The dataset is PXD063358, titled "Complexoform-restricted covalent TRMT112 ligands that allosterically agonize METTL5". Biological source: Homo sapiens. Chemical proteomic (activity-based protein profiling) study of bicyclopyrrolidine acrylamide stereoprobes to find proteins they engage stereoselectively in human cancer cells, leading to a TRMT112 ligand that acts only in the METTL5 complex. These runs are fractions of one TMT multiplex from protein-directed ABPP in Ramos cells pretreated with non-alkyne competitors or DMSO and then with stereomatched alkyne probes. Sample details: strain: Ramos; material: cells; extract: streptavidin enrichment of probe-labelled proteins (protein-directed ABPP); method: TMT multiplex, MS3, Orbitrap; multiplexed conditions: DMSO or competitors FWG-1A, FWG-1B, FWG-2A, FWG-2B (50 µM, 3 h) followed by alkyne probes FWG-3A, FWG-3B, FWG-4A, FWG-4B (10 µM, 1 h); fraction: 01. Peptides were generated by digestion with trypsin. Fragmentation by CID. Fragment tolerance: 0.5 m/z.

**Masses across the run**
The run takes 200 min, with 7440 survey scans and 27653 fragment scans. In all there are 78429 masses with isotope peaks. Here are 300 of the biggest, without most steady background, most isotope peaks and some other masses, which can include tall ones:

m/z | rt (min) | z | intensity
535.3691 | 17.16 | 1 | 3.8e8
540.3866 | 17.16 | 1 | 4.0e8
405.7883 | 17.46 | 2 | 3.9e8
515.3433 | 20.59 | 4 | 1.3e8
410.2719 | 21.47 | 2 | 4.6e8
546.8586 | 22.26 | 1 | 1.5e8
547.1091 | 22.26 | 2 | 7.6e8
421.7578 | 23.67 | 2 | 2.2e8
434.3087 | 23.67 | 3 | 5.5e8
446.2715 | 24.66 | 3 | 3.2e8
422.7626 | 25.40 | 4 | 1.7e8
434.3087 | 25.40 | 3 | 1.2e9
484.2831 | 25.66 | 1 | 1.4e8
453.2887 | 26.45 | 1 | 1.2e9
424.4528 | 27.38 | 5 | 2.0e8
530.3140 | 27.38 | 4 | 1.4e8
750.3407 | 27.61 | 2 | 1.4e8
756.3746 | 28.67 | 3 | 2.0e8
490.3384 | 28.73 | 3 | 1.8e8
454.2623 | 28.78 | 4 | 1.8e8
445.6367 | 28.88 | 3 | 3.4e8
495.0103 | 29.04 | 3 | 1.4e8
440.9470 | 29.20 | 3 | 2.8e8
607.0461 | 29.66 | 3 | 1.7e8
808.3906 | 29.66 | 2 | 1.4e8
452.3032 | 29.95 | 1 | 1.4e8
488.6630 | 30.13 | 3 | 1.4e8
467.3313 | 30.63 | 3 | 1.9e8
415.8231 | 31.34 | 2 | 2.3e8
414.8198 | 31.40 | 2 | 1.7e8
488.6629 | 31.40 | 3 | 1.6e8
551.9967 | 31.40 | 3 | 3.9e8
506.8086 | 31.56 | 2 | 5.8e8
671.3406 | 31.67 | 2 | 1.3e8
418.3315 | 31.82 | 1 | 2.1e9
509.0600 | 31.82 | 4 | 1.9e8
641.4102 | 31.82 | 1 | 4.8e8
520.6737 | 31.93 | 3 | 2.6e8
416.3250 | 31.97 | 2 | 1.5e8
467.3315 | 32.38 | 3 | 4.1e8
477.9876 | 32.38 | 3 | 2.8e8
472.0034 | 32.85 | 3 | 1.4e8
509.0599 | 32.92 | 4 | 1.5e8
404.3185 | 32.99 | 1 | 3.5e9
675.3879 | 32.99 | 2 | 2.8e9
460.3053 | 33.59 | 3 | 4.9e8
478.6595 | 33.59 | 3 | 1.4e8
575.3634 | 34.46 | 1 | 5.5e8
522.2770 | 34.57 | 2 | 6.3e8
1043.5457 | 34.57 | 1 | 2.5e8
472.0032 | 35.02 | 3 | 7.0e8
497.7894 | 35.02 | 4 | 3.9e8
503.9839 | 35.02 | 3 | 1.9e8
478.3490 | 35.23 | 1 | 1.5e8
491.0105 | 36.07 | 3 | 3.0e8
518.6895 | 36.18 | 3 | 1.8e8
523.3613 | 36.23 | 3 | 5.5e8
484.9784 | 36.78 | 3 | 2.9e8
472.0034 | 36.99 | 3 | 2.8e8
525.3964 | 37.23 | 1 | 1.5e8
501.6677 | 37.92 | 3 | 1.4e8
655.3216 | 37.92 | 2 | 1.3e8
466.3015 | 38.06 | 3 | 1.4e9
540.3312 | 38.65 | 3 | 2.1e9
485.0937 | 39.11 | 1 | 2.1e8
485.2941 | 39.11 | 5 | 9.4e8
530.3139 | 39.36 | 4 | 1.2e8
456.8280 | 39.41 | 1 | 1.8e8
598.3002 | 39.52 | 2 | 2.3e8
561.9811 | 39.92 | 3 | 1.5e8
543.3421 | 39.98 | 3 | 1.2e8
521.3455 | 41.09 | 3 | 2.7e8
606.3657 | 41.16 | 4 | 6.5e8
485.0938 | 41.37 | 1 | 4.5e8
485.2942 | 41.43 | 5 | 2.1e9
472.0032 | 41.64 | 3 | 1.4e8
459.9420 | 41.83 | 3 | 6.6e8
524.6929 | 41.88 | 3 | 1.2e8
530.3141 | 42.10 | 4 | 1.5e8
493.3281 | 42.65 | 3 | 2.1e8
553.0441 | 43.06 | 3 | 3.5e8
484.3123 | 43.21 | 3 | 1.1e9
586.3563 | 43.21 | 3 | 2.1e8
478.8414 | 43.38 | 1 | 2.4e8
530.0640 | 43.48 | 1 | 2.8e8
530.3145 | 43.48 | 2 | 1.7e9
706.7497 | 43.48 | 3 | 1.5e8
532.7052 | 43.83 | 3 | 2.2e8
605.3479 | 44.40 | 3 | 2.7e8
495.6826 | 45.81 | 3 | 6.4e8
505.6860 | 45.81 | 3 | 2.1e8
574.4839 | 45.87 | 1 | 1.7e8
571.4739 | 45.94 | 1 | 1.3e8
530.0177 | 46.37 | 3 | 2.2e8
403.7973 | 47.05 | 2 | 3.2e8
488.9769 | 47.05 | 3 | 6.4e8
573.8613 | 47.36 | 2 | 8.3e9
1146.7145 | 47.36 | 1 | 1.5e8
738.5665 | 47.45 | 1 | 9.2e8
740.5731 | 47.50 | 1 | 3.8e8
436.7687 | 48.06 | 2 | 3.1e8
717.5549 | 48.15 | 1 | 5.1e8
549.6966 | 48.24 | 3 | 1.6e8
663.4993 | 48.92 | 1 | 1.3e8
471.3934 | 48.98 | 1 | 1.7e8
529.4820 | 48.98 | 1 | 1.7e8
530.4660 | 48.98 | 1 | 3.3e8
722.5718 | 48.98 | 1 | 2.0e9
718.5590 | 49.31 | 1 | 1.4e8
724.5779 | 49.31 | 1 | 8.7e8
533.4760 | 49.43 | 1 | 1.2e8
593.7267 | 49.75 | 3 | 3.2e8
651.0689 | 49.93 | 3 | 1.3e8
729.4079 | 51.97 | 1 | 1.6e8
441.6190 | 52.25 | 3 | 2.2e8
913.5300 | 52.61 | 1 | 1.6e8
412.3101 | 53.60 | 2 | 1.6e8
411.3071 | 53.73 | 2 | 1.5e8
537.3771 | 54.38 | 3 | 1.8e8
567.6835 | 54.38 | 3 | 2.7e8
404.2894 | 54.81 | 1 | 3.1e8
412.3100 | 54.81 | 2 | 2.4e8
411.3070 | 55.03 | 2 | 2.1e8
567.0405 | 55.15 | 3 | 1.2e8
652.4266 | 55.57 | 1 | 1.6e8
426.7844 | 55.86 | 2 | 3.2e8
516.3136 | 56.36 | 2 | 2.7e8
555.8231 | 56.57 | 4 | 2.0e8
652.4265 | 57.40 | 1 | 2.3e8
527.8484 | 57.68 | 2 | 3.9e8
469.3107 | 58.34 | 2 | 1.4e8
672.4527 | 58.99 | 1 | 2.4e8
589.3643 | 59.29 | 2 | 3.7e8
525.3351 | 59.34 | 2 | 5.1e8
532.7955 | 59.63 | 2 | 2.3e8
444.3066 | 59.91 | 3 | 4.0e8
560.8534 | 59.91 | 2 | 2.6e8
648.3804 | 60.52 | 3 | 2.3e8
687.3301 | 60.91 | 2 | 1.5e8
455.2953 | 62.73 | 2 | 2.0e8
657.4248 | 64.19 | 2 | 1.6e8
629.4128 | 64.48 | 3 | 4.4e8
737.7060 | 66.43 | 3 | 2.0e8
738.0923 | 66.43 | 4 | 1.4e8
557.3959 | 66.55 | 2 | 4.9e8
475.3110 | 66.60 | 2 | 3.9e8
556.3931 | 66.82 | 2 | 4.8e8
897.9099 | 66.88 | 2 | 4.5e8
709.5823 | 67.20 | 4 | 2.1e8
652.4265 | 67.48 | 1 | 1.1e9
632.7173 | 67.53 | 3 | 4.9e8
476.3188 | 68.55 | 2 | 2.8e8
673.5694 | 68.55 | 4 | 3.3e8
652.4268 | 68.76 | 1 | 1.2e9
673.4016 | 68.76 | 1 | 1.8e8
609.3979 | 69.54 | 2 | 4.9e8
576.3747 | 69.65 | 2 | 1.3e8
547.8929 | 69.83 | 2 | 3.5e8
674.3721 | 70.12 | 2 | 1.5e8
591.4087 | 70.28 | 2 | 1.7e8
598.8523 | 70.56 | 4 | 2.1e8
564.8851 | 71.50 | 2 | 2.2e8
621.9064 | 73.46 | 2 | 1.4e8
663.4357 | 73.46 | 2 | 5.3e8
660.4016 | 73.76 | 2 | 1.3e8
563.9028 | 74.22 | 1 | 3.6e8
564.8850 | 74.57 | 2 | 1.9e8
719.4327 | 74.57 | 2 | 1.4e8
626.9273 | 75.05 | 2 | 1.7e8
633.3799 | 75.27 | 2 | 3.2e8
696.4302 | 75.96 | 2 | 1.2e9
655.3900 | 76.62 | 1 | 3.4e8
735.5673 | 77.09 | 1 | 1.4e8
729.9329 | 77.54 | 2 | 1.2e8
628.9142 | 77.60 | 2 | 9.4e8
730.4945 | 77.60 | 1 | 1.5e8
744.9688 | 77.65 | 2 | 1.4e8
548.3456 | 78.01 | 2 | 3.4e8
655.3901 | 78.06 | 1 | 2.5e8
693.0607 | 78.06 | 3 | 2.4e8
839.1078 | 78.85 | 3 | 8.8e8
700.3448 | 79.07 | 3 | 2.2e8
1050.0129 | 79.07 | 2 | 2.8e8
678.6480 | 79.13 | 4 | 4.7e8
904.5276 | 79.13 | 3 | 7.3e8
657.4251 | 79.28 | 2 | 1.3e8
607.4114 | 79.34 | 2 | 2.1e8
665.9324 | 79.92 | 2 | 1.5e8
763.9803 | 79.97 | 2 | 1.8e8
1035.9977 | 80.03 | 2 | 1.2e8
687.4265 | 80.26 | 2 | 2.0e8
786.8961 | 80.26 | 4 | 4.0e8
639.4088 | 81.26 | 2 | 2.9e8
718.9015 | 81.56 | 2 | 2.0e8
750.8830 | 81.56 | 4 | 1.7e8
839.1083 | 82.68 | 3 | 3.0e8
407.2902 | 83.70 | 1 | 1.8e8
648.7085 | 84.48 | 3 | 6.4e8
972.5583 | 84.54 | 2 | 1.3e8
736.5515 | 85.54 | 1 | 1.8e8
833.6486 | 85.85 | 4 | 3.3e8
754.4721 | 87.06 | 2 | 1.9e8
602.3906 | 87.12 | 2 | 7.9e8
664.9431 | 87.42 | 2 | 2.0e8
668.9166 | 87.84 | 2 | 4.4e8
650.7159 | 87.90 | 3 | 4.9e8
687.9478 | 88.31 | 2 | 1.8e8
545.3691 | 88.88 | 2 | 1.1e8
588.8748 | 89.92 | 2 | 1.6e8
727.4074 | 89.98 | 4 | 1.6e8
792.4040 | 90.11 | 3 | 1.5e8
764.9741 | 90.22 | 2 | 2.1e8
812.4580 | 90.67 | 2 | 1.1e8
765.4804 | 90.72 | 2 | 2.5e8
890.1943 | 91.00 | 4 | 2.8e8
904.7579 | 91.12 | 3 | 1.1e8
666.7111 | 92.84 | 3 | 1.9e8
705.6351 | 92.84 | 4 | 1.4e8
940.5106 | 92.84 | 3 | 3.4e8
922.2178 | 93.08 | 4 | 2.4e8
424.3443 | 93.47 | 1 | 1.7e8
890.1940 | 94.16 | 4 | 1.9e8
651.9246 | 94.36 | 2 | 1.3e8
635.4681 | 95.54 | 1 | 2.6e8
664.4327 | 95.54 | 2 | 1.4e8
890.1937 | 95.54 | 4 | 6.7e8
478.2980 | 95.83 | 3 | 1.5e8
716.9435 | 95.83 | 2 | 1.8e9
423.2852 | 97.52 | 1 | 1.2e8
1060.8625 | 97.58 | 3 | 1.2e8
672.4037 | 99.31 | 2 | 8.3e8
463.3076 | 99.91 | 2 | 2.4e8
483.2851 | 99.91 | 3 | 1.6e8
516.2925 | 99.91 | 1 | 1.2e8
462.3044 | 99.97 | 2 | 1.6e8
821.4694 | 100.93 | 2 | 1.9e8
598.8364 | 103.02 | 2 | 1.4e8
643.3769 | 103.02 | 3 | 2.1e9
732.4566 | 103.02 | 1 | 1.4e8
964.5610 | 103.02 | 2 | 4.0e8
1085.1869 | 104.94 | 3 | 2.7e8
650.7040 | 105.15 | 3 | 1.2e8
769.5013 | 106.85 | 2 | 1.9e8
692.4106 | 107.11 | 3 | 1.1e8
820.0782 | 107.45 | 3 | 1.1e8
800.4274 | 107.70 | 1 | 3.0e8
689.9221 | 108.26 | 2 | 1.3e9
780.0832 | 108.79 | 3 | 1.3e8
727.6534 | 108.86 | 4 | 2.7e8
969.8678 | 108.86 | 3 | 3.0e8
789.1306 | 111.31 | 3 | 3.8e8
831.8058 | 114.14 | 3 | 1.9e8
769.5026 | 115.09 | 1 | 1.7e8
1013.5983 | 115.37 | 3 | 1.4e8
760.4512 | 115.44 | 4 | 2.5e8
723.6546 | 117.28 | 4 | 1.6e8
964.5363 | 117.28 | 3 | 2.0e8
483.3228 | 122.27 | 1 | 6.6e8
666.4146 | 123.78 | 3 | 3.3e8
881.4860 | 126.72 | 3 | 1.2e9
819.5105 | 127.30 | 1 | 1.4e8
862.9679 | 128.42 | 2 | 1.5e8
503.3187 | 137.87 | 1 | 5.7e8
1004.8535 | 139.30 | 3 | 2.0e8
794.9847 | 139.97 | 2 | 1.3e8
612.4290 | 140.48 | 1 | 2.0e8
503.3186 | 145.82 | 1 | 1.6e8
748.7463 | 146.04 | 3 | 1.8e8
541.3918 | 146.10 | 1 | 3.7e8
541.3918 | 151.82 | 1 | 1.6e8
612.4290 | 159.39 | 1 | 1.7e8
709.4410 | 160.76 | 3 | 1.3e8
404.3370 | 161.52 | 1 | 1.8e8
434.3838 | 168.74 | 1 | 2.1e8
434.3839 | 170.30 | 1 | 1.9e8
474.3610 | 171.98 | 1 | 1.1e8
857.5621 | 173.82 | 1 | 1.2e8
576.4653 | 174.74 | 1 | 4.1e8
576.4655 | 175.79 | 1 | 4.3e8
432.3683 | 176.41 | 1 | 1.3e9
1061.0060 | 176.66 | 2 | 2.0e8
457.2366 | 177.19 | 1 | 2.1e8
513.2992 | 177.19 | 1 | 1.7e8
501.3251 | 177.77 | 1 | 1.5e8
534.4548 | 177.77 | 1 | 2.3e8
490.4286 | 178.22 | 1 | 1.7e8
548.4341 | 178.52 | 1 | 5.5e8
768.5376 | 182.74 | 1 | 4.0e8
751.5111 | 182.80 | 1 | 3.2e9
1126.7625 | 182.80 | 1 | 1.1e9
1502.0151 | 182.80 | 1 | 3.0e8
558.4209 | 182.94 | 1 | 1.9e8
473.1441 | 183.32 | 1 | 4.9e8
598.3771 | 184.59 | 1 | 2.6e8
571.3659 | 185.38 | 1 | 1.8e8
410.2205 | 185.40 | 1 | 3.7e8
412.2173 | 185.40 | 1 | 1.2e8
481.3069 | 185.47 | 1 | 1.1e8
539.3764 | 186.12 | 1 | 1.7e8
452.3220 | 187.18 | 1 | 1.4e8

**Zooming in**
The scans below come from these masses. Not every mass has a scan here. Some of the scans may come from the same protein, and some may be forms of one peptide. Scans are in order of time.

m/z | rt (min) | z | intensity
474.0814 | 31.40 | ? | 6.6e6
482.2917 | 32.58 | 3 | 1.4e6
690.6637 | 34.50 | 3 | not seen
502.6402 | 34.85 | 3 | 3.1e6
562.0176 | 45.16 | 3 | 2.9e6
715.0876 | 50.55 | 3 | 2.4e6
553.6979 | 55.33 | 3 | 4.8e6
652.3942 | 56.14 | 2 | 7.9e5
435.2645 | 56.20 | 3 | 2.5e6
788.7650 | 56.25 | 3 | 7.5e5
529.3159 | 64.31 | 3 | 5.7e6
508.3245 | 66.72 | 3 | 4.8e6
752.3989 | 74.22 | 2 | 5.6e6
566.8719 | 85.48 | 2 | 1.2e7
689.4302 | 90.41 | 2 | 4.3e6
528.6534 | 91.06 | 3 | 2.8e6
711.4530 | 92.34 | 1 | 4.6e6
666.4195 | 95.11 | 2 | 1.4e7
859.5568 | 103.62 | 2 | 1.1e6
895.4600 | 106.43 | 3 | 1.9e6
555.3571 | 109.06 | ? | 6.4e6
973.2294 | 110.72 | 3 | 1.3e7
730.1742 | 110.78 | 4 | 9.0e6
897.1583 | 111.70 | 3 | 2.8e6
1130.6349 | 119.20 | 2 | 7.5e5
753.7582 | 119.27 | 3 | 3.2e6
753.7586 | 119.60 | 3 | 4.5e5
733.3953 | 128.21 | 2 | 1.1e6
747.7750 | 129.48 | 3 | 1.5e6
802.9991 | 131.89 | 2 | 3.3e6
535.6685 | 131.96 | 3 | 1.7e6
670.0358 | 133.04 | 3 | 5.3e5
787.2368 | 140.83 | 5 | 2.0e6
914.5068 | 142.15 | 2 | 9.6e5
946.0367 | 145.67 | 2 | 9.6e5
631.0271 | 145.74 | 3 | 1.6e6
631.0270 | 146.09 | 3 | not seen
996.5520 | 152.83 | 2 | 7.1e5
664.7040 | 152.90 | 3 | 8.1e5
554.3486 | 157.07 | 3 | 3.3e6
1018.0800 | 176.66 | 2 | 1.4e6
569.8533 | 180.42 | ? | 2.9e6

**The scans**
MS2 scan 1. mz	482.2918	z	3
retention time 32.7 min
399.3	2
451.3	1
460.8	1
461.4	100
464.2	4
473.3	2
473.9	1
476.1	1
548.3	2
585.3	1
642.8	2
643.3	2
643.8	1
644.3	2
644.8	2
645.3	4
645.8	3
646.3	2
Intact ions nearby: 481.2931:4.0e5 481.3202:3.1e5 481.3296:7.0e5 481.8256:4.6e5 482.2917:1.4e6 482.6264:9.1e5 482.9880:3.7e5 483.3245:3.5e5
Proposed peptide: unknown

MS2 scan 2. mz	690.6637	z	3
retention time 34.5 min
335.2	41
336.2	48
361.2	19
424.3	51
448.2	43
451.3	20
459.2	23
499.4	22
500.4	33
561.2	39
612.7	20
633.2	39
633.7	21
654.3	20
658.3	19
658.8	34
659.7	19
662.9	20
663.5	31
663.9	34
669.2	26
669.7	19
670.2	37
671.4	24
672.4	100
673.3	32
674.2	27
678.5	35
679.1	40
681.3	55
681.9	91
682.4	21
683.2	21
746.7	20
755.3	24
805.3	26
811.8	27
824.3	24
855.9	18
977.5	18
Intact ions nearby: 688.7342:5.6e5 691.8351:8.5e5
Proposed peptide: [+304.2071]-AISETEENSDELSGER (strong)
Protein: E3 ubiquitin-protein ligase Mdm2 (MDM2, Q00987)
Peak labels:
b(10)-H2O^2: 681.9
y(4): 448.2
y(5): 561.2
b(12)^2: 811.8
y(7): 805.3
b(11)^2: 755.3
b(9)^2: 633.7
y(3): 361.2

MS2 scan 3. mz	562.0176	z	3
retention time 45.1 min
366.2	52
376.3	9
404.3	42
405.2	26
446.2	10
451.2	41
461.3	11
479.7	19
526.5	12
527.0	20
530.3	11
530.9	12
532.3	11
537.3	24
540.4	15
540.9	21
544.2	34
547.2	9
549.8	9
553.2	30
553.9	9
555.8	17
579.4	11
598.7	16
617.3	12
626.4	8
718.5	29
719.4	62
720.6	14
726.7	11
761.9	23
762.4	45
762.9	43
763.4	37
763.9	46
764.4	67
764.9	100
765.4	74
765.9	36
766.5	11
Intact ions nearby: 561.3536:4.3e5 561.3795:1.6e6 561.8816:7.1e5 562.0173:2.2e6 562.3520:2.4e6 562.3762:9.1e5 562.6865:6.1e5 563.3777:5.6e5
Proposed peptide: [+304.2071]-RPGLTYLQK[+304.2071] (weak); alternatively [+304.2071]-LERLAAQFK[+304.2071] (very weak)
More than one sequence is compatible with the scan.
Protein: DNA-directed RNA polymerase III subunit RPC1 (POLR3A, O14802), if the peptide is right
Peak labels for the first candidate:
y(1): 451.2
b(7)^2: 553.2
b(2)-H2O: 540.4
b(8)^2: 617.3
a(2): 530.3
y(2): 579.4
b(1): 461.3

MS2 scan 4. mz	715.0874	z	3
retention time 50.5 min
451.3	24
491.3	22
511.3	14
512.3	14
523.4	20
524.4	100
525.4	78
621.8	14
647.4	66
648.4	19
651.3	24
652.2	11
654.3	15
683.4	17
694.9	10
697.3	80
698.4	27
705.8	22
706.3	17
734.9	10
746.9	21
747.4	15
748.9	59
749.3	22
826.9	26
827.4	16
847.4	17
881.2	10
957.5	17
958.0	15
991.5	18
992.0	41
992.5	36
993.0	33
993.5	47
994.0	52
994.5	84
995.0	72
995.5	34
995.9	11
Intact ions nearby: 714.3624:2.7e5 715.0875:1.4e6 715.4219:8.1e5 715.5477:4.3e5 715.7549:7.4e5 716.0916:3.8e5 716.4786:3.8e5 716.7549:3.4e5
Proposed peptide: [+304.2071]-WC[+57.0215]PTTNK[+304.2071]PVK[+304.2071] (very strong)
Protein: HMG box transcription factor BBX (BBX, Q8WY36)
Peak labels:
y(3): 647.4
b(7)^2: 748.9
y(9)^2: 826.9
y(1): 451.3
b(2): 651.3
b(1): 491.3
y(8)^2: 746.9
y(3) isotope: 648.4
b(2) isotope: 652.2

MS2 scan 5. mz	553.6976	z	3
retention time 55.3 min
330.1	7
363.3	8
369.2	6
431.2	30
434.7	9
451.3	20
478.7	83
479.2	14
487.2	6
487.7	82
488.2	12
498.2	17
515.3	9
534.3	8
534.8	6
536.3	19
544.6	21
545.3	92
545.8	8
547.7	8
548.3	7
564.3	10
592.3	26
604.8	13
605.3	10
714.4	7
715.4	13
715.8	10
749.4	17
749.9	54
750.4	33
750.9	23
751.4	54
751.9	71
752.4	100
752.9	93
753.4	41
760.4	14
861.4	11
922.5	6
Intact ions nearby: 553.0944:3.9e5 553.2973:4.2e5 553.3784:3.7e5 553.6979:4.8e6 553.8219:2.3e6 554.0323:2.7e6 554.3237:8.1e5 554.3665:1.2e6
Proposed peptide: [+304.2071]-K[+304.2071]MGGLLK[+304.2071] (strong)
Protein: NADH-ubiquinone oxidoreductase chain 5 (MT-ND5, P03915)
Peak labels:
y(1): 451.3
b(6)^2: 604.8
y(2): 564.3
b(5)^2: 548.3
b(1)^2: 369.2
y(6): 922.5

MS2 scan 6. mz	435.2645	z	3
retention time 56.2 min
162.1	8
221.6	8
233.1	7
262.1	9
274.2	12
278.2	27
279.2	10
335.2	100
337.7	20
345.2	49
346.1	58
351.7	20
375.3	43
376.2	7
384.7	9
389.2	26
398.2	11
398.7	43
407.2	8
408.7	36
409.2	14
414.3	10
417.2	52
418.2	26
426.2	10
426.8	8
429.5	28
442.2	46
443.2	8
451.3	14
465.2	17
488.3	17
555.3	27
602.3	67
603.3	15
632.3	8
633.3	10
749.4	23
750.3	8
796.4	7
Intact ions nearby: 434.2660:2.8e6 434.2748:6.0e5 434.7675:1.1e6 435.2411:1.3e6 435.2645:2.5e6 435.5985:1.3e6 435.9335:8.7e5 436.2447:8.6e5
Proposed peptide: [+304.2071]-HLFNIISR (very strong)
Protein: Ubiquitin carboxyl-terminal hydrolase 1 (USP1, O94782)
Peak labels:
y(5): 602.3
b(1): 442.2
y(3) or y(6)^2: 375.3
b(4)^2: 408.7
precursor-H2O^3: 429.5
b(2)^2: 278.2
b(2): 555.3
y(6): 749.4
b(3)^2: 351.7
y(4): 488.3
b(5)^2: 465.2
y(5) isotope: 603.3
a(1): 414.3
y(2): 262.1
b(1)^2: 221.6
b(1) isotope: 443.2
y(6) isotope: 750.3

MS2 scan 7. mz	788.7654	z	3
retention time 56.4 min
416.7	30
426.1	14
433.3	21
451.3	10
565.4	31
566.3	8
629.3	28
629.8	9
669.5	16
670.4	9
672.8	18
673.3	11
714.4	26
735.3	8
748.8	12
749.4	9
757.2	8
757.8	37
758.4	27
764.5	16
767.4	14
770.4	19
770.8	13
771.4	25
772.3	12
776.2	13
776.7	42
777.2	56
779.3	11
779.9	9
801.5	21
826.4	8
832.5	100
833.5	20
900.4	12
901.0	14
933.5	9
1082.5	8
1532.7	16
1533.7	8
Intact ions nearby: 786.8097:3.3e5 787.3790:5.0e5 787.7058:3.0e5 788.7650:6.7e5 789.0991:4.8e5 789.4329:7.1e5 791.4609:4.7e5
Proposed peptide: [+304.2071]-QPLASPC[+57.0215]QASSTPGLNK[+304.2071] (very strong)
Protein: Mitochondrial coenzyme A diphosphatase NUDT8 (NUDT8, Q8WV74)
Peak labels:
y(5): 832.5
b(12)-H2O^2: 757.8
y(2): 565.4
y(5)^2: 416.7
b(9)^2: 629.3
b(4): 714.4
b(1): 433.3
b(5): 801.5
y(5) isotope: 833.5
b(10)^2: 672.8
b(12): 1532.7
b(15)^2: 900.4
y(1): 451.3
y(6): 933.5
b(12) isotope: 1533.7
y(2) isotope: 566.3
y(4): 735.3
y(13)^2: 826.4

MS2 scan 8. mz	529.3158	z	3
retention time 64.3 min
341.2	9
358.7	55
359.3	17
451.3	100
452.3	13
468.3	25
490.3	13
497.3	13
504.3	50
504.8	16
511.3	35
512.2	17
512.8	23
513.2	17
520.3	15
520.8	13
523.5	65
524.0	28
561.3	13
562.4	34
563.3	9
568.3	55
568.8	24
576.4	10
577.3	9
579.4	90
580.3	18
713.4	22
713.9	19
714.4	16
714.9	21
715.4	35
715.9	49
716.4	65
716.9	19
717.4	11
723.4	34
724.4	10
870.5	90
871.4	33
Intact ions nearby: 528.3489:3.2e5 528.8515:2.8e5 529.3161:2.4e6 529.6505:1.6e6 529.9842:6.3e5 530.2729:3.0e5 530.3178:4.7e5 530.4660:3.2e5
Proposed peptide: [+304.2071]-ALSFFHQK[+304.2071] (very strong)
Protein: Semaphorin-4A (SEMA4A, Q9H3S1)
Peak labels:
y(1): 451.3
y(2): 579.4
b(5): 870.5
precursor-H2O^3: 523.5
y(3): 716.4
y(3)^2: 358.7
b(7)^2: 568.3
b(6)^2: 504.3
b(4): 723.4
b(5) isotope: 871.4
y(2) isotope: 580.3
y(1) isotope: 452.3
y(2)-H2O: 561.3
b(3): 576.4
b(4) isotope: 724.4

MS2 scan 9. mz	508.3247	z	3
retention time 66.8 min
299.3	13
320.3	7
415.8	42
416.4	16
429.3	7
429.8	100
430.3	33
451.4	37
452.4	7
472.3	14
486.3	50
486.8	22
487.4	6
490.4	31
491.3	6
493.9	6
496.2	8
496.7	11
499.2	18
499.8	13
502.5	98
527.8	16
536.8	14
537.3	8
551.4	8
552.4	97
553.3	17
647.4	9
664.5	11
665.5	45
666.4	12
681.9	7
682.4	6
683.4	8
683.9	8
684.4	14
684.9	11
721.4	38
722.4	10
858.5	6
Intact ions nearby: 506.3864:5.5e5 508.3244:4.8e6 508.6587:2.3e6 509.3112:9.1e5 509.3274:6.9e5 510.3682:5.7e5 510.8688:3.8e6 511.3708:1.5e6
Proposed peptide: [+304.2071]-VLFGHLTK[+304.2071] (strong)
Protein: Rho GTPase-activating protein 15 (ARHGAP15, Q53QZ3)
Peak labels:
b(5)^2: 429.8
precursor-H2O^3: 502.5
y(2): 552.4
b(6)^2: 486.3
y(3): 665.5
b(4): 721.4
y(1): 451.4
y(2) isotope: 553.3
b(7)^2: 536.8
y(3) isotope: 666.4
b(3): 664.5
b(4) isotope: 722.4
y(3)-H2O or b(3)-NH3: 647.4
y(7)-H2O^2: 551.4
y(1) isotope: 452.4
b(5): 858.5

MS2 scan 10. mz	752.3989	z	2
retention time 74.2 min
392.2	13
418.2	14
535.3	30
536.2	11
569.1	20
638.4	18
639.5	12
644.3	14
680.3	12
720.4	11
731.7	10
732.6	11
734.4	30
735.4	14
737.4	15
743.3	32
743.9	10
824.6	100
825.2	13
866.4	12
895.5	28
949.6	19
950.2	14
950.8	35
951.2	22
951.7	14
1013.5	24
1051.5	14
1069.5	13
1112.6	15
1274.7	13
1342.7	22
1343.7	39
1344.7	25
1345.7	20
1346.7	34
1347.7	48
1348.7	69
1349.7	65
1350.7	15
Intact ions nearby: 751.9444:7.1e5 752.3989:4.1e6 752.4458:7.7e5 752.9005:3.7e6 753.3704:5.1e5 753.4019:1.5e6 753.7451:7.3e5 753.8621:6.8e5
Proposed peptide: [+304.2071]-SVFWASSPYR (very strong)
Protein: Protein transport protein Sec16A (SEC16A, O15027)
Peak labels:
b(4): 824.6
precursor-H2O^2: 743.3
b(5): 895.5
y(8): 1013.5
b(3): 638.4
y(9): 1112.6
b(7)-H2O: 1051.5
y(3)-NH3: 418.2
b(1): 392.2
b(7): 1069.5
y(6): 680.3
y(7): 866.4

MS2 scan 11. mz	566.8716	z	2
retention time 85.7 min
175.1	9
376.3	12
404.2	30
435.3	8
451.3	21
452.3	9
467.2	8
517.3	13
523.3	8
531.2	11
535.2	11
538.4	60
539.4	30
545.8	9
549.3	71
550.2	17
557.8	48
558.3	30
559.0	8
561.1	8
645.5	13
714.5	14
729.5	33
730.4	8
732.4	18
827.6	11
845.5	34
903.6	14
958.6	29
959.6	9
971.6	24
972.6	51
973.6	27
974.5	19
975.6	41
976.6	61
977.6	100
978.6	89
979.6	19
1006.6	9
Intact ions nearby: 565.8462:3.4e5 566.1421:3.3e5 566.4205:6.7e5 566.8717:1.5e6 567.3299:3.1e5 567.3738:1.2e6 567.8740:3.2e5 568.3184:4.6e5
Proposed peptide: [+304.2071]-VLQSLLR (very strong)
Protein: G1/S-specific cyclin-D3 (CCND3, P30281)
Peak labels:
precursor-H2O^2: 557.8
b(5): 845.5
y(6): 729.5
b(1): 404.2
b(6): 958.6
b(4): 732.4
b(4)-H2O: 714.5
b(2): 517.3
b(3): 645.5
a(1): 376.3
y(1): 175.1
b(6) isotope: 959.6
y(6) isotope: 730.4

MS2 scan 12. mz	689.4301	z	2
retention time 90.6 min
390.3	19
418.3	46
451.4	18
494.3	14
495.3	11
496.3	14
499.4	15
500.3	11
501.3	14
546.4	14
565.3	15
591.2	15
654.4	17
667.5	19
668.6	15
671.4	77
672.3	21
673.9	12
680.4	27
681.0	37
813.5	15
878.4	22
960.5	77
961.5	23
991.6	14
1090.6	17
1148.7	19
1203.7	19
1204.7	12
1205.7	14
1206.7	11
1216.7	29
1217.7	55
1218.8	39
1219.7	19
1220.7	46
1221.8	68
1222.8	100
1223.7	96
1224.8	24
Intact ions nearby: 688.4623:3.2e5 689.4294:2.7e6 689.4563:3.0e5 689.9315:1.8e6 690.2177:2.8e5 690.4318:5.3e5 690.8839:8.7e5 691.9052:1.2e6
Proposed peptide: [+304.2071]-LFQGQLVLR (very strong)
Protein: Ubiquitin carboxyl-terminal hydrolase 1 (USP1, O94782)
Peak labels:
y(8): 960.5
b(1): 418.3
precursor-H2O^2: 680.4
y(8) isotope: 961.5
b(5): 878.4
a(1): 390.3
b(8): 1203.7
b(7): 1090.6
b(2): 565.3
y(7): 813.5
b(6): 991.6
b(8) isotope: 1204.7
y(4): 500.3

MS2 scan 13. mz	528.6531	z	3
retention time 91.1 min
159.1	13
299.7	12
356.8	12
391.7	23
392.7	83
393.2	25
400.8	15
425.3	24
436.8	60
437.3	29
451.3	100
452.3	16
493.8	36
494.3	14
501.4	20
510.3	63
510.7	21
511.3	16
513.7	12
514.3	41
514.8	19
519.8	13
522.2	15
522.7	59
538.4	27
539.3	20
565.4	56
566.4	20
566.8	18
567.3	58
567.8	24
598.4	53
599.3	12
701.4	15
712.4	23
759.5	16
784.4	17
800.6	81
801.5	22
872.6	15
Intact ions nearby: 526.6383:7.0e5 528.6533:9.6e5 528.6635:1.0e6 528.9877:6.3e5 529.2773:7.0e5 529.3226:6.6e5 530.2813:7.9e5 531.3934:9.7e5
Proposed peptide: [+304.2071]-IPVSVWM[+15.9949]K[+304.2071] (moderate)
Protein: PAS domain-containing serine/threonine-protein kinase (PASK, Q96RG2), if the peptide is right
Peak labels:
y(1): 451.3
y(3)^2: 392.7
b(5): 800.6
precursor-H2O^3: 522.7
b(7)^2: 567.3
y(2): 598.4
b(6)^2: 493.8
b(5) isotope: 801.5
y(3): 784.4
y(1) isotope: 452.3
b(4): 701.4
b(5)^2: 400.8
Imm-W: 159.1
y(2)^2: 299.7
y(2) isotope: 599.3

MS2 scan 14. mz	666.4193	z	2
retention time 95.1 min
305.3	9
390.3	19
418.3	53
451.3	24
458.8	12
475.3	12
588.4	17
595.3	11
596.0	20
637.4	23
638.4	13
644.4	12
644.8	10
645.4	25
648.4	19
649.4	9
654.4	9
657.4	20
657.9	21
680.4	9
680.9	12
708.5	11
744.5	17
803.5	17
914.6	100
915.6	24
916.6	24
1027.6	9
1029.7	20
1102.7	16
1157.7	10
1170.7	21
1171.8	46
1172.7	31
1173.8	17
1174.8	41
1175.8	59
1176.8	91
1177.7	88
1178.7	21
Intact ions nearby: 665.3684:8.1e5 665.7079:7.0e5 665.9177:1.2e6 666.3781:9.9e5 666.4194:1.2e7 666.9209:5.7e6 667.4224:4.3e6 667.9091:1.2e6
Proposed peptide: [+304.2071]-IGLTNLLGAR (very strong)
Protein: FAST kinase domain-containing protein 3, mitochondrial (FASTKD3, Q14CZ7)
Peak labels:
y(9): 914.6
b(1): 418.3
y(9) isotope: 915.6
b(7): 1029.7
precursor-H2O^2: 657.4
a(1): 390.3
b(3): 588.4
y(7): 744.5
b(5): 803.5
b(2): 475.3
b(9): 1157.7

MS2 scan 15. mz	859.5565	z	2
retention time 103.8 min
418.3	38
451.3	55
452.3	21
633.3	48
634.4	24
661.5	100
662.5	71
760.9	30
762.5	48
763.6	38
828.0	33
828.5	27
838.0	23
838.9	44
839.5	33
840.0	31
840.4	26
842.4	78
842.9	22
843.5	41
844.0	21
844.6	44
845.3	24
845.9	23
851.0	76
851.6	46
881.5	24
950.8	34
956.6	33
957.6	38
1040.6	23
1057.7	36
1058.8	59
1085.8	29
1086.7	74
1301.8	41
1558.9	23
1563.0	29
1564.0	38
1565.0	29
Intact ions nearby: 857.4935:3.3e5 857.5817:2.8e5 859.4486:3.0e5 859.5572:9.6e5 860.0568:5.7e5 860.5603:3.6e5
Proposed peptide: [+304.2071]-INTPLLTPLK[+304.2071] (very strong)
Protein: Ubiquitin carboxyl-terminal hydrolase 1 (USP1, O94782)
Peak labels:
y(3): 661.5
precursor-H2O^2: 851.0
y(1): 451.3
y(4): 762.5
b(3): 633.3
b(1): 418.3
b(7): 1057.7
b(6): 956.6
y(7): 1085.8
b(3) isotope: 634.4
b(7)-NH3: 1040.6
y(1) isotope: 452.3

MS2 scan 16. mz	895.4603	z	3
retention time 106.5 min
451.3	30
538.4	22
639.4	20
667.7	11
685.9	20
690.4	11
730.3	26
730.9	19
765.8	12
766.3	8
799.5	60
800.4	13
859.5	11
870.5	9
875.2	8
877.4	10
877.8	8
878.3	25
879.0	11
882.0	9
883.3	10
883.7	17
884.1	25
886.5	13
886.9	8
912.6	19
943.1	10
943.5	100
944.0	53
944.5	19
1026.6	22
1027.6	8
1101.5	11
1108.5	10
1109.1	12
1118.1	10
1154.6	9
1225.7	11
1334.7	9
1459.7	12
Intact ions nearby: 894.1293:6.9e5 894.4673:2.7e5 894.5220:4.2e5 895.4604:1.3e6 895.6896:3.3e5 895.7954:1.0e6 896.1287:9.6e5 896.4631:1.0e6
Proposed peptide: [+304.2071]-WSSYC[+57.0215]LSSLAAQNIC[+57.0215]TSK[+304.2071] (very strong)
Protein: PAS domain-containing serine/threonine-protein kinase (PASK, Q96RG2)
Peak labels:
b(14)^2: 943.5
y(4): 799.5
y(1): 451.3
b(10)^2: 730.3
y(2): 538.4
y(6): 1026.6
y(3): 639.4
b(9)-H2O^2: 685.9
y(5): 912.6
y(4) isotope: 800.4
b(10): 1459.7
b(11)^2: 765.8
y(8): 1225.7
b(6): 1101.5
b(17)-H2O^2: 1108.5
y(7): 1154.6
y(6) isotope: 1027.6
b(13)^2: 886.9

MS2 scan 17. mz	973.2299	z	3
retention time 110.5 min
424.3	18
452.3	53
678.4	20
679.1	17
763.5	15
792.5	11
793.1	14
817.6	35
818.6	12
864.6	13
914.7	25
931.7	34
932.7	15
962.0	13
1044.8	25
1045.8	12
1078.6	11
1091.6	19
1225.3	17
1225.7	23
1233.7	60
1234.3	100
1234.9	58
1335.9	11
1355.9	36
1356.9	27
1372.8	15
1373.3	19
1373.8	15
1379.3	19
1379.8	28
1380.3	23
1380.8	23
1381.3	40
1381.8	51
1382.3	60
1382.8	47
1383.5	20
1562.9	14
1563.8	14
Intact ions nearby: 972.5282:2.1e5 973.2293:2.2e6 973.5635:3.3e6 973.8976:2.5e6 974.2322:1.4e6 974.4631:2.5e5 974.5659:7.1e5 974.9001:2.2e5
Proposed peptide: [+304.2071]-FPTLTNINENNPTLLNPIK[+304.2071]R (strong)
Protein: NADH-ubiquinone oxidoreductase chain 5 (MT-ND5, P03915)
Peak labels:
y(19)^2: 1233.7
b(1): 452.3
y(9): 1355.9
y(4): 817.6
y(5): 931.7
y(9) isotope: 1356.9
y(6): 1044.8
b(7): 1091.6
a(1): 424.3
y(5) isotope: 932.7
b(4): 763.5
b(11) isotope: 1563.8
b(11): 1562.9
b(5): 864.6
y(6) isotope: 1045.8
y(4) isotope: 818.6
y(11)^2: 792.5

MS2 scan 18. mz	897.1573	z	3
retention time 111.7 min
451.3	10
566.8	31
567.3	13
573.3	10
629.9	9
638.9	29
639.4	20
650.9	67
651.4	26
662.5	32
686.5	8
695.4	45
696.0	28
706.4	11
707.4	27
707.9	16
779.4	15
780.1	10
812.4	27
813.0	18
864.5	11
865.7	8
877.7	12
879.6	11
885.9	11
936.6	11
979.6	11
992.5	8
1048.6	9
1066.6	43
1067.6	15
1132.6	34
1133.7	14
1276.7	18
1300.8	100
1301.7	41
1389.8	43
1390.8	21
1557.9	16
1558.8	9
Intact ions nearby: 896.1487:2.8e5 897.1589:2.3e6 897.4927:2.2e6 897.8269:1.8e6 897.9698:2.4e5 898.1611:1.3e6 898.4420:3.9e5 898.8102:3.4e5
Proposed peptide: [+304.2071]-GLSSGWSSPLLPAPVC[+57.0215]NPNK[+304.2071] (strong)
Protein: PAS domain-containing serine/threonine-protein kinase (PASK, Q96RG2)
Peak labels:
y(9): 1300.8
y(9)^2: 650.9
b(11)^2: 695.4
b(11): 1389.8
b(8): 1066.6
y(9) isotope: 1301.7
y(7): 1132.6
y(3): 662.5
y(7)^2: 566.8
b(10)^2: 638.9
y(12)^2: 812.4
y(10)^2: 707.4
b(11) isotope: 1390.8
b(10): 1276.7
b(13): 1557.9
b(13)^2: 779.4
b(8) isotope: 1067.6
y(7) isotope: 1133.7
b(15)^2: 877.7
a(6): 864.5
b(5): 706.4
b(7): 979.6
y(5): 936.6
y(1): 451.3
b(8)-H2O: 1048.6
b(10)-H2O^2: 629.9
b(13) isotope: 1558.8
y(15)^2: 992.5
b(11)-H2O^2: 686.5

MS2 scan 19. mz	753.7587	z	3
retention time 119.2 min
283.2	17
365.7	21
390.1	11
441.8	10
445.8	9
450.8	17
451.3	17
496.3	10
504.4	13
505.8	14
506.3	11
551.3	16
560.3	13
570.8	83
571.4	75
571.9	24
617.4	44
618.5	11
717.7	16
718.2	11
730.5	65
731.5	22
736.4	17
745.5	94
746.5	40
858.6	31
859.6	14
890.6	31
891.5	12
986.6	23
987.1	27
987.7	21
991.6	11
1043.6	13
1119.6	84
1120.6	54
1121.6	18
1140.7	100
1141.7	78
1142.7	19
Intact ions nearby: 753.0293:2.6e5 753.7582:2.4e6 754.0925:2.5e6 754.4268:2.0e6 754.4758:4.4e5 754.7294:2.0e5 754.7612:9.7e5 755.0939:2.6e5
Proposed peptide: [+304.2071]-AQLLC[+57.0215]TQPGQLPFNVIR (very strong)
Protein: Semaphorin-4A (SEMA4A, Q9H3S1)
Peak labels:
y(10): 1140.7
y(6): 745.5
b(7): 1119.6
y(10)^2: 570.8
y(10) isotope: 1141.7
b(4): 730.5
b(7) isotope: 1120.6
b(3): 617.4
y(6) isotope: 746.5
b(5): 890.6
y(7): 858.6
y(8) or b(15)^2: 986.6
b(4) isotope: 731.5
y(7) isotope: 859.6
y(9): 1043.6
b(2): 504.4
b(7)^2: 560.3
b(5) isotope: 891.5
b(3) isotope: 618.5
b(6): 991.6
b(6)^2: 496.3
b(5)^2: 445.8

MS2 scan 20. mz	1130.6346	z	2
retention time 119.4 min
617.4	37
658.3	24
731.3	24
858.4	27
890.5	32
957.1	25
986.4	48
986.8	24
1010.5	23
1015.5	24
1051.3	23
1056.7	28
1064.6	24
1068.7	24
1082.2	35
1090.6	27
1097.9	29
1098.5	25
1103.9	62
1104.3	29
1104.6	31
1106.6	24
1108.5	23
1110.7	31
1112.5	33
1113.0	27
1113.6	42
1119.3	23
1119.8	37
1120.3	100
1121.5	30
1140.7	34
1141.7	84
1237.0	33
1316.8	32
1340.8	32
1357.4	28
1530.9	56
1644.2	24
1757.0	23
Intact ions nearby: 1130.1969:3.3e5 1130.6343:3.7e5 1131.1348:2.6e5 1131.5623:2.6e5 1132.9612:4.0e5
Proposed peptide: [+304.2071]-AQLLC[+57.0215]TQPGQLPFNVIR selected as M+1 (weak); alternatively [+304.2071]-AQLLC[+57.0215]TQPGQ[+0.9840]LPFNVIR (very weak)
The extra dalton could be deamidation or an isotope peak.
Protein: Semaphorin-4A (SEMA4A, Q9H3S1), if the peptide is right
Peak labels for the first candidate:
y(8): 986.4
b(3): 617.4
b(7): 1119.8
y(10): 1140.7
b(5): 890.5
y(7): 858.4

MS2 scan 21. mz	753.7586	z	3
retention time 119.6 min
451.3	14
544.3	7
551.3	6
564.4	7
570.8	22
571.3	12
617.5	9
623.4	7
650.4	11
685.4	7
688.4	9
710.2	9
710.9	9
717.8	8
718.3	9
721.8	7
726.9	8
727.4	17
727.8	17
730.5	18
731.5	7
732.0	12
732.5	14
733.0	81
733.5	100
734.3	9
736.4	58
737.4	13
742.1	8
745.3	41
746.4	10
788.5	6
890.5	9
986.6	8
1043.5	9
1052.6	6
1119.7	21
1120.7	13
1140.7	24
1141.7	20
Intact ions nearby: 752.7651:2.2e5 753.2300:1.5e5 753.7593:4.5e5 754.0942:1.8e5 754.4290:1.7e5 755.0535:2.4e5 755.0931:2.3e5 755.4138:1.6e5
Same precursor as scan 19 and at about the same time. Shared peaks include scan 19's b(3), b(4), b(5), b(7), y(6), y(9), y(10) and y(10)^2.
Proposed peptide: [+304.2071]-AQLLC[+57.0215]TQPGQLPFNVIR (strong)
Protein: Semaphorin-4A (SEMA4A, Q9H3S1)
Peak labels:
y(6): 745.3
y(10): 1140.7
y(10)^2: 570.8
b(7): 1119.7
y(10) isotope: 1141.7
b(4): 730.5
y(6)-H2O: 727.4
b(7) isotope: 1120.7
y(6) isotope: 746.4
y(9): 1043.5
b(5): 890.5
b(3): 617.5
y(8): 986.6
y(12)^2: 685.4
b(4) isotope: 731.5

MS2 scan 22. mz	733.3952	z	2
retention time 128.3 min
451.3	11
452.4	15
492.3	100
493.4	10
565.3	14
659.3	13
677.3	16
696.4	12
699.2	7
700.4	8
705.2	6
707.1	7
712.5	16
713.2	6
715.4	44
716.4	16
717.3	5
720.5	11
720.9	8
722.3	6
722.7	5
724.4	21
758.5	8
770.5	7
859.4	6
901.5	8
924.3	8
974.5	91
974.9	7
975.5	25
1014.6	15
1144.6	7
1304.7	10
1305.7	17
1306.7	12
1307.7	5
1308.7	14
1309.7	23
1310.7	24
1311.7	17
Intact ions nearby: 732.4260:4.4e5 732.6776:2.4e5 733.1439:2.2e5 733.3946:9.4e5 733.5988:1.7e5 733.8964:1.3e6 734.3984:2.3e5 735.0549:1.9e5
Proposed peptide: [+304.2071]-FLMYDLGFR (very strong)
Protein: TBC1 domain family member 4 (TBC1D4, O60343)
Peak labels:
y(4): 492.3
b(5): 974.5
precursor-H2O^2: 724.4
y(8): 1014.6
b(1): 452.4
b(2): 565.3
b(3): 696.4
y(7)^2: 451.3
y(4) isotope: 493.4
y(7): 901.5
y(6): 770.5
b(7): 1144.6
b(4): 859.4

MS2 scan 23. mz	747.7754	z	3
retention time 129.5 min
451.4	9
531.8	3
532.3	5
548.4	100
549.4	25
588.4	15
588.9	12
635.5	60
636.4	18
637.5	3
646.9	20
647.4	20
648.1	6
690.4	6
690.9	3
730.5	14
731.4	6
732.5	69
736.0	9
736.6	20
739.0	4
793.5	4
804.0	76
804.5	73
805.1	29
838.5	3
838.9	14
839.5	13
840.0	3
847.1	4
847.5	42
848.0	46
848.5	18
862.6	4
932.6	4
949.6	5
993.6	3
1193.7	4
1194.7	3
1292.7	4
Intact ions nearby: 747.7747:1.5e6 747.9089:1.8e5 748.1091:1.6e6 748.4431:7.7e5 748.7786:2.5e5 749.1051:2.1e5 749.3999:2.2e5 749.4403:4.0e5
Proposed peptide: [+304.2071]-INNFSLSIVSNLSPK[+304.2071] (very strong)
Protein: FAST kinase domain-containing protein 3, mitochondrial (FASTKD3, Q14CZ7)
Peak labels:
y(2): 548.4
b(12)^2: 804.0
y(3): 635.5
b(13)^2: 847.5
y(2) isotope: 549.4
b(9)^2: 646.9
y(3) isotope: 636.4
b(8)-H2O^2: 588.4
y(4)-H2O: 730.5
y(1): 451.4
b(10)^2: 690.4
y(6): 949.6
b(2): 532.3
y(6)-NH3: 932.6
b(8): 1193.7
b(9): 1292.7
b(4): 793.5
b(7)-H2O^2: 531.8
b(8) isotope: 1194.7
b(13)-H2O^2: 838.5
b(6): 993.6

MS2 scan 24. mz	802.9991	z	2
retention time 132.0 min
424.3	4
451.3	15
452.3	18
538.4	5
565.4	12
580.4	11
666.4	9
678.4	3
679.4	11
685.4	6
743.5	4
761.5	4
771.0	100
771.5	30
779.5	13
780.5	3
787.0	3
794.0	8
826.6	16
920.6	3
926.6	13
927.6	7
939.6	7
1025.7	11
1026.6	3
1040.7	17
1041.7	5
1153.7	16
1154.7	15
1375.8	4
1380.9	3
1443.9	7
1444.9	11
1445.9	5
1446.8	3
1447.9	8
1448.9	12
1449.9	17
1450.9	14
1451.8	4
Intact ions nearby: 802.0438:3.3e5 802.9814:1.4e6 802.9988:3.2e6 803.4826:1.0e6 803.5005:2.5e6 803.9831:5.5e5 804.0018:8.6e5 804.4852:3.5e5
Proposed peptide: [+304.2071]-FITLFVEK[+304.2071] (very strong)
Protein: AMSH-like protease (STAMBPL1, Q96FJ0)
Peak labels:
b(1): 452.3
y(6): 1040.7
y(7): 1153.7
y(4): 826.6
b(7): 1154.7
y(1): 451.3
b(4): 779.5
b(5): 926.6
b(2): 565.4
b(6): 1025.7
y(2): 580.4
y(3): 679.4
b(3): 666.4
precursor-H2O^2: 794.0
y(5): 939.6
b(5) isotope: 927.6
y(6) isotope: 1041.7
b(4)-H2O: 761.5
a(1): 424.3
b(4) isotope: 780.5
b(6) isotope: 1026.6

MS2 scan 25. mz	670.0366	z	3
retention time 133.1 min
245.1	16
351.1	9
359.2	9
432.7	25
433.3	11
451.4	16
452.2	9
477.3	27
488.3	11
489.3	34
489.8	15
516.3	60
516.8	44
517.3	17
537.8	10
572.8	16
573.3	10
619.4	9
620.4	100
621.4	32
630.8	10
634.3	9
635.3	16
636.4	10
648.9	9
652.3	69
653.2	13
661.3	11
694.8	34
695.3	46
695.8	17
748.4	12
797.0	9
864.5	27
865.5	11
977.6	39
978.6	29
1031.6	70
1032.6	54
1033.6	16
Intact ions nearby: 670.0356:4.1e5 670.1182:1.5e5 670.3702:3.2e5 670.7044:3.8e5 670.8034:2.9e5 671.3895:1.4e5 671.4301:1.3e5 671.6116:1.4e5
Proposed peptide: [+304.2071]-TTLPM[+15.9949]LPWLM[+15.9949]AEIR (strong)
Protein: TBC1 domain family member 4 (TBC1D4, O60343)
Peak labels:
b(3): 620.4
y(8): 1031.6
y(8)^2: 516.3
y(8) isotope: 1032.6
y(11)^2: 695.3
b(6): 977.6
b(2)-H2O or b(6)^2: 489.3
b(3) isotope: 621.4
b(6) isotope: 978.6
b(5): 864.5
y(5): 635.3
y(9)^2: 572.8
y(6): 748.4
y(4): 488.3
b(5) isotope: 865.5
b(7)^2: 537.8
b(8)^2: 630.8

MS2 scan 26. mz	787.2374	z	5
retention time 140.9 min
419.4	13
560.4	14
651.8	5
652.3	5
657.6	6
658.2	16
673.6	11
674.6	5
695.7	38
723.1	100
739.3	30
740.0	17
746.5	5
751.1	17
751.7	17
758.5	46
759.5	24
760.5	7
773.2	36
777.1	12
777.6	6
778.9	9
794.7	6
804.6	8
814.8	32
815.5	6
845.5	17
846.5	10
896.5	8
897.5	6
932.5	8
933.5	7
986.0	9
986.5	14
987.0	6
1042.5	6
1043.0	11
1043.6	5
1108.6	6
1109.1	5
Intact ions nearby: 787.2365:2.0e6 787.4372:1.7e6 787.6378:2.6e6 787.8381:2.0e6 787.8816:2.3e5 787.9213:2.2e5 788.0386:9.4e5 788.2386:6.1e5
Proposed peptide: unknown

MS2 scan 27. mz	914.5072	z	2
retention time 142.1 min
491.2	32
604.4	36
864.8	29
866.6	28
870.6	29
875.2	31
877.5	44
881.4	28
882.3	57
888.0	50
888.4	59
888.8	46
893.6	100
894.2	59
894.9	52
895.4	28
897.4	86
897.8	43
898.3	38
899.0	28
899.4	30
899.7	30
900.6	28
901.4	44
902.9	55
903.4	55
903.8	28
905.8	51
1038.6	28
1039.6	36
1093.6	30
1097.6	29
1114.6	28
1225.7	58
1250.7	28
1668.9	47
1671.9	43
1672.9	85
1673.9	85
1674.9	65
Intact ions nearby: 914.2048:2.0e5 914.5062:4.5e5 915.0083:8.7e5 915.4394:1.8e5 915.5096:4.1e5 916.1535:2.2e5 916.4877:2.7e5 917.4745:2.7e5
Proposed peptide: [+304.2071]-GEIWQFLALQYR (weak)
Protein: TBC1 domain family member 4 (TBC1D4, O60343), if the peptide is right
Peak labels:
precursor-H2O^2: 905.8
b(5)-NH3: 901.4
b(3): 604.4
b(2): 491.2
y(8): 1038.6

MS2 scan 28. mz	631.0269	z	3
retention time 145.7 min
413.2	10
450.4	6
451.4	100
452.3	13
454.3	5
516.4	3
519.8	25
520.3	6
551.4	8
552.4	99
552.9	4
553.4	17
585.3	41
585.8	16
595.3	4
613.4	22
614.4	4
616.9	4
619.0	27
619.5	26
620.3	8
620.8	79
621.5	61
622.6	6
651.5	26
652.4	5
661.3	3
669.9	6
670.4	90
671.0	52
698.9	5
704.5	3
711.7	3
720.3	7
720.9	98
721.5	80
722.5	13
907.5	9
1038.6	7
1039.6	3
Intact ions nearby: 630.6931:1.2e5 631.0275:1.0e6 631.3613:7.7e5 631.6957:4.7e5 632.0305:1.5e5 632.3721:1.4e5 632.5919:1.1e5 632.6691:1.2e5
Proposed peptide: [+304.2071]-LNIFDMMAVTK[+304.2071] (very strong)
Protein: Small ribosomal subunit protein mS31 (MRPS31, Q92665)
Peak labels:
y(1): 451.4
y(2): 552.4
b(10)^2: 720.9
b(9)^2: 670.4
b(8)^2: 620.8
b(7)^2: 585.3
y(3): 651.5
b(6)^2: 519.8
y(1) isotope: 452.3
y(4): 722.5
b(5): 907.5
b(6): 1038.6
b(5)^2: 454.3
y(3) isotope: 652.4
b(9)-H2O^2: 661.3
b(6) isotope: 1039.6
y(4)-H2O: 704.5

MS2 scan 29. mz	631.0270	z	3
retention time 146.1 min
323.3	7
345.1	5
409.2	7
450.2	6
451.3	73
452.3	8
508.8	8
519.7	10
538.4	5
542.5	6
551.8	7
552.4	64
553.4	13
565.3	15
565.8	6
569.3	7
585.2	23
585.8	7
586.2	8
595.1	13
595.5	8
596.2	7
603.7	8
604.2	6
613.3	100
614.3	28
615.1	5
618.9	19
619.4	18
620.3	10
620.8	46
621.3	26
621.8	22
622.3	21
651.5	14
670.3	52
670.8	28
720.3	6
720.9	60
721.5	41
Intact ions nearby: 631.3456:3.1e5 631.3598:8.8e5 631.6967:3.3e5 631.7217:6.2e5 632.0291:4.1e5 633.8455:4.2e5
Same precursor as scan 28 and at about the same time. The peaks in common include scan 28's b(6)^2, b(7)^2, b(8)^2, b(9)^2, b(10)^2, y(1), y(2) and y(3).
Proposed peptide: [+304.2071]-LNIFDMMAVTK[+304.2071] (strong)
Protein: Small ribosomal subunit protein mS31 (MRPS31, Q92665)
Peak labels:
y(1): 451.3
y(2): 552.4
b(10)^2: 720.9
b(9)^2: 670.3
b(8)^2: 620.8
b(7)^2: 585.2
y(3): 651.5
y(2) isotope: 553.4
b(6)^2: 519.7
y(1) isotope: 452.3

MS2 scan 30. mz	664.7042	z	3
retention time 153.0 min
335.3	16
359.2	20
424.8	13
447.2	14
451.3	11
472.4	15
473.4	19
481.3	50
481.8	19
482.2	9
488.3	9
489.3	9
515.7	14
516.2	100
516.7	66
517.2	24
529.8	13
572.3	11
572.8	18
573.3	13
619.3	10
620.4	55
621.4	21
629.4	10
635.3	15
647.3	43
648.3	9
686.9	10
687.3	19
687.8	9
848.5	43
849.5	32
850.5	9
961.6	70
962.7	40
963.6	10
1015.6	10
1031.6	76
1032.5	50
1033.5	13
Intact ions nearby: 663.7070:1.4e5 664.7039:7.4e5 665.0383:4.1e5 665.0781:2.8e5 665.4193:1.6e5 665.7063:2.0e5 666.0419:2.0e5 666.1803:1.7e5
Compared with scan 25, the neutral mass is about 16.00 Da lighter. The peaks in common include that scan's b(3), y(4), y(5), y(8), y(8)^2 and y(9)^2. Moved by the same mass, divided by the ion's charge: that scan's b(5) to 848.5, b(6) to 961.6, b(7)^2 to 529.8, y(11)^2 to 687.3.
Proposed peptide: [+304.2071]-TTLPMLPWLM[+15.9949]AEIR (strong)
Protein: TBC1 domain family member 4 (TBC1D4, O60343)
Peak labels:
y(8)^2: 516.2
y(8): 1031.6
b(6): 961.6
b(3): 620.4
y(8) isotope: 1032.5
b(6)^2: 481.3
b(5): 848.5
b(6) isotope: 962.7
b(3) isotope: 621.4
y(11)^2: 687.3
y(9)^2: 572.8
y(5): 635.3
b(7)^2: 529.8
y(10)-H2O^2: 629.4
b(2)-H2O: 489.3
y(4): 488.3

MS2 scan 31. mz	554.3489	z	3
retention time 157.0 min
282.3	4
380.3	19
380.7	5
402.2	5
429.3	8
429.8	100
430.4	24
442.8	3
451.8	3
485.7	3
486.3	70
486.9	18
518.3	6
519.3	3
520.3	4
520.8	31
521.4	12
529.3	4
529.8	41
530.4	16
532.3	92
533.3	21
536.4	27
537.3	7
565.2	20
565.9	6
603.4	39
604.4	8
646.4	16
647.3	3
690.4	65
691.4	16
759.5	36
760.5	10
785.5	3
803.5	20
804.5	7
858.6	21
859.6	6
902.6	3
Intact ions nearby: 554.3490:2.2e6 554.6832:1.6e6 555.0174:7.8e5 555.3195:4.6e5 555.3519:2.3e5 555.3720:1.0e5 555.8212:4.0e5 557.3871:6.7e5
Proposed peptide: [+304.2071]-EVILVLSAPFLR (very strong)
Protein: TBC1 domain family member 4 (TBC1D4, O60343)
Peak labels:
b(5)^2: 429.8
y(4): 532.3
b(6)^2: 486.3
y(6): 690.4
b(7)^2: 529.8
y(5): 603.4
b(4): 759.5
b(7)-H2O^2: 520.8
b(5): 858.6
y(7): 803.5
b(8)^2 or y(10)^2: 565.2
b(4)^2: 380.3
y(6) isotope: 691.4
b(3): 646.4
b(4) isotope: 760.5
y(5) isotope: 604.4
y(7) isotope: 804.5
b(5) isotope: 859.6
y(7)^2: 402.2
y(7)-H2O: 785.5
y(8)-H2O^2: 442.8
b(3) isotope: 647.3
y(8): 902.6
y(8)^2: 451.8

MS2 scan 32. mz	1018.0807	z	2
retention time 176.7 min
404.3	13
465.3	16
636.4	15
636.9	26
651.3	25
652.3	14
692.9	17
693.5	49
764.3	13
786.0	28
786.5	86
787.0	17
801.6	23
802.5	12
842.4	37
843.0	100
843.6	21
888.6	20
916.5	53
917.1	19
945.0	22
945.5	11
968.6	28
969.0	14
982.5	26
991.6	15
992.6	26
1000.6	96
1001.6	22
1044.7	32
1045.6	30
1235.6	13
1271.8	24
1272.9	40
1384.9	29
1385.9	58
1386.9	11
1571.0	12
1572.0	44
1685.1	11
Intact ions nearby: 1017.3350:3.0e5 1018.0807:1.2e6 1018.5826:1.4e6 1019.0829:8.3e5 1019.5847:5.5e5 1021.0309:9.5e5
Proposed peptide: [+304.2071]-VNLGLSGVNILWIFGE (very strong)
Protein: Transmembrane protein 209 (TMEM209, Q96SK2)
Peak labels:
b(8): 1044.7
b(11): 1384.9
y(5): 651.3
b(10): 1271.8
b(5): 801.6
b(6): 888.6
y(4): 465.3
y(8): 991.6
y(6): 764.3
b(1): 404.3
b(5) isotope: 802.5
b(12): 1571.0
b(7): 945.5

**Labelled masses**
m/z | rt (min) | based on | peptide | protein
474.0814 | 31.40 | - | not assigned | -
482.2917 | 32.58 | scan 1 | not assigned | -
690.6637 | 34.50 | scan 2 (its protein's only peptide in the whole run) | [+304.2071]-AISETEENSDELSGER | MDM2 (rests on one peptide)
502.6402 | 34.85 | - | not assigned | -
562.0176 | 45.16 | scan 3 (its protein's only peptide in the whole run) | [+304.2071]-RPGLTYLQK[+304.2071] (only a guess) | POLR3A, if the peptide is right (rests on one peptide)
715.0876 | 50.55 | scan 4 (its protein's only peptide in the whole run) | [+304.2071]-WC[+57.0215]PTTNK[+304.2071]PVK[+304.2071] | BBX (rests on one peptide)
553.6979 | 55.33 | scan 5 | [+304.2071]-K[+304.2071]MGGLLK[+304.2071] | MT-ND5
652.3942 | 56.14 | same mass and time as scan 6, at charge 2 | [+304.2071]-HLFNIISR | USP1
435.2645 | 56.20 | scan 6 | [+304.2071]-HLFNIISR | USP1
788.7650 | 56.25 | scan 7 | [+304.2071]-QPLASPC[+57.0215]QASSTPGLNK[+304.2071] | NUDT8
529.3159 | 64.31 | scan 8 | [+304.2071]-ALSFFHQK[+304.2071] | SEMA4A
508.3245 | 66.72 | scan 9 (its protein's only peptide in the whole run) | [+304.2071]-VLFGHLTK[+304.2071] | ARHGAP15 (rests on one peptide)
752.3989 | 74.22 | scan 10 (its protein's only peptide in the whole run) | [+304.2071]-SVFWASSPYR | SEC16A (rests on one peptide)
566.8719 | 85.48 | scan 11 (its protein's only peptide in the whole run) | [+304.2071]-VLQSLLR | CCND3 (rests on one peptide)
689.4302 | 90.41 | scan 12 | [+304.2071]-LFQGQLVLR | USP1
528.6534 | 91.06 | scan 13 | [+304.2071]-IPVSVWM[+15.9949]K[+304.2071] (uncertain) | PASK, if the peptide is right
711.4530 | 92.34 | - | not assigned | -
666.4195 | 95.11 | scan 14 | [+304.2071]-IGLTNLLGAR | FASTKD3
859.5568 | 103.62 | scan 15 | [+304.2071]-INTPLLTPLK[+304.2071] | USP1
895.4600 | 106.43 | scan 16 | [+304.2071]-WSSYC[+57.0215]LSSLAAQNIC[+57.0215]TSK[+304.2071] | PASK
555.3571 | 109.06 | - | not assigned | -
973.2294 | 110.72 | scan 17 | [+304.2071]-FPTLTNINENNPTLLNPIK[+304.2071]R | MT-ND5
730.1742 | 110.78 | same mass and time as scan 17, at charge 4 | [+304.2071]-FPTLTNINENNPTLLNPIK[+304.2071]R | MT-ND5
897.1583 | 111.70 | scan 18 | [+304.2071]-GLSSGWSSPLLPAPVC[+57.0215]NPNK[+304.2071] | PASK
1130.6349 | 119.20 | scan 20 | [+304.2071]-AQLLC[+57.0215]TQPGQLPFNVIR selected as M+1 (only a guess) | SEMA4A, if the peptide is right
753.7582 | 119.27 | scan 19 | [+304.2071]-AQLLC[+57.0215]TQPGQLPFNVIR | SEMA4A
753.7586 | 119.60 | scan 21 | [+304.2071]-AQLLC[+57.0215]TQPGQLPFNVIR | SEMA4A
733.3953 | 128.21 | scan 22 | [+304.2071]-FLMYDLGFR | TBC1D4
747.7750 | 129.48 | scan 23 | [+304.2071]-INNFSLSIVSNLSPK[+304.2071] | FASTKD3
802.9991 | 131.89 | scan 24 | [+304.2071]-FITLFVEK[+304.2071] | STAMBPL1
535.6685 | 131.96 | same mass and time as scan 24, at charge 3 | [+304.2071]-FITLFVEK[+304.2071] | STAMBPL1
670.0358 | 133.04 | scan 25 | [+304.2071]-TTLPM[+15.9949]LPWLM[+15.9949]AEIR | TBC1D4
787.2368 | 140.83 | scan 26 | not assigned | -
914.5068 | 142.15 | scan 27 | [+304.2071]-GEIWQFLALQYR (uncertain) | TBC1D4, if the peptide is right
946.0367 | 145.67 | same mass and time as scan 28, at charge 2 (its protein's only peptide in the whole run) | [+304.2071]-LNIFDMMAVTK[+304.2071] | MRPS31 (rests on one peptide)
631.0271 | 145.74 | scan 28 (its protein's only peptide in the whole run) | [+304.2071]-LNIFDMMAVTK[+304.2071] | MRPS31 (rests on one peptide)
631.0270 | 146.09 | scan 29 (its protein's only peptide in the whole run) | [+304.2071]-LNIFDMMAVTK[+304.2071] | MRPS31 (rests on one peptide)
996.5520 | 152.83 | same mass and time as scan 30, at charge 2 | [+304.2071]-TTLPMLPWLM[+15.9949]AEIR | TBC1D4
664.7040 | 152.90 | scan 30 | [+304.2071]-TTLPMLPWLM[+15.9949]AEIR | TBC1D4
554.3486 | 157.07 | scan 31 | [+304.2071]-EVILVLSAPFLR | TBC1D4
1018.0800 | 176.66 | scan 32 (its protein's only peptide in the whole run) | [+304.2071]-VNLGLSGVNILWIFGE | TMEM209 (rests on one peptide)
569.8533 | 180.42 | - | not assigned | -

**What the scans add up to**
- Scans 5 and 17: 2 peptides of NADH-ubiquinone oxidoreductase chain 5 (MT-ND5, P03915). These scans cover residues 358-364 and 437-456 of its 603 residues.
- Scans 6, 12 and 15: 3 peptides of Ubiquitin carboxyl-terminal hydrolase 1 (USP1, O94782). These scans cover residues 111-118, 429-437 and 552-561 of its 785 residues.
- Scans 8, 19 and 21: 2 peptides of Semaphorin-4A (SEMA4A, Q9H3S1). These scans cover residues 52-59 and 289-305 of its 761 residues. Scan 20 may belong here too.
- Scans 14 and 23: 2 peptides of FAST kinase domain-containing protein 3, mitochondrial (FASTKD3, Q14CZ7). These scans cover residues 280-294 and 542-551 of its 662 residues.
- Scans 16 and 18: 2 peptides of PAS domain-containing serine/threonine-protein kinase (PASK, Q96RG2). These scans cover residues 69-86 and 113-132 of its 1323 residues. Scan 13 may belong here too.
- Scans 22, 25, 30 and 31: 3 peptides of TBC1 domain family member 4 (TBC1D4, O60343). These scans cover residues 50-63, 81-92 and 1033-1041 of its 1298 residues. Scan 27 may belong here too.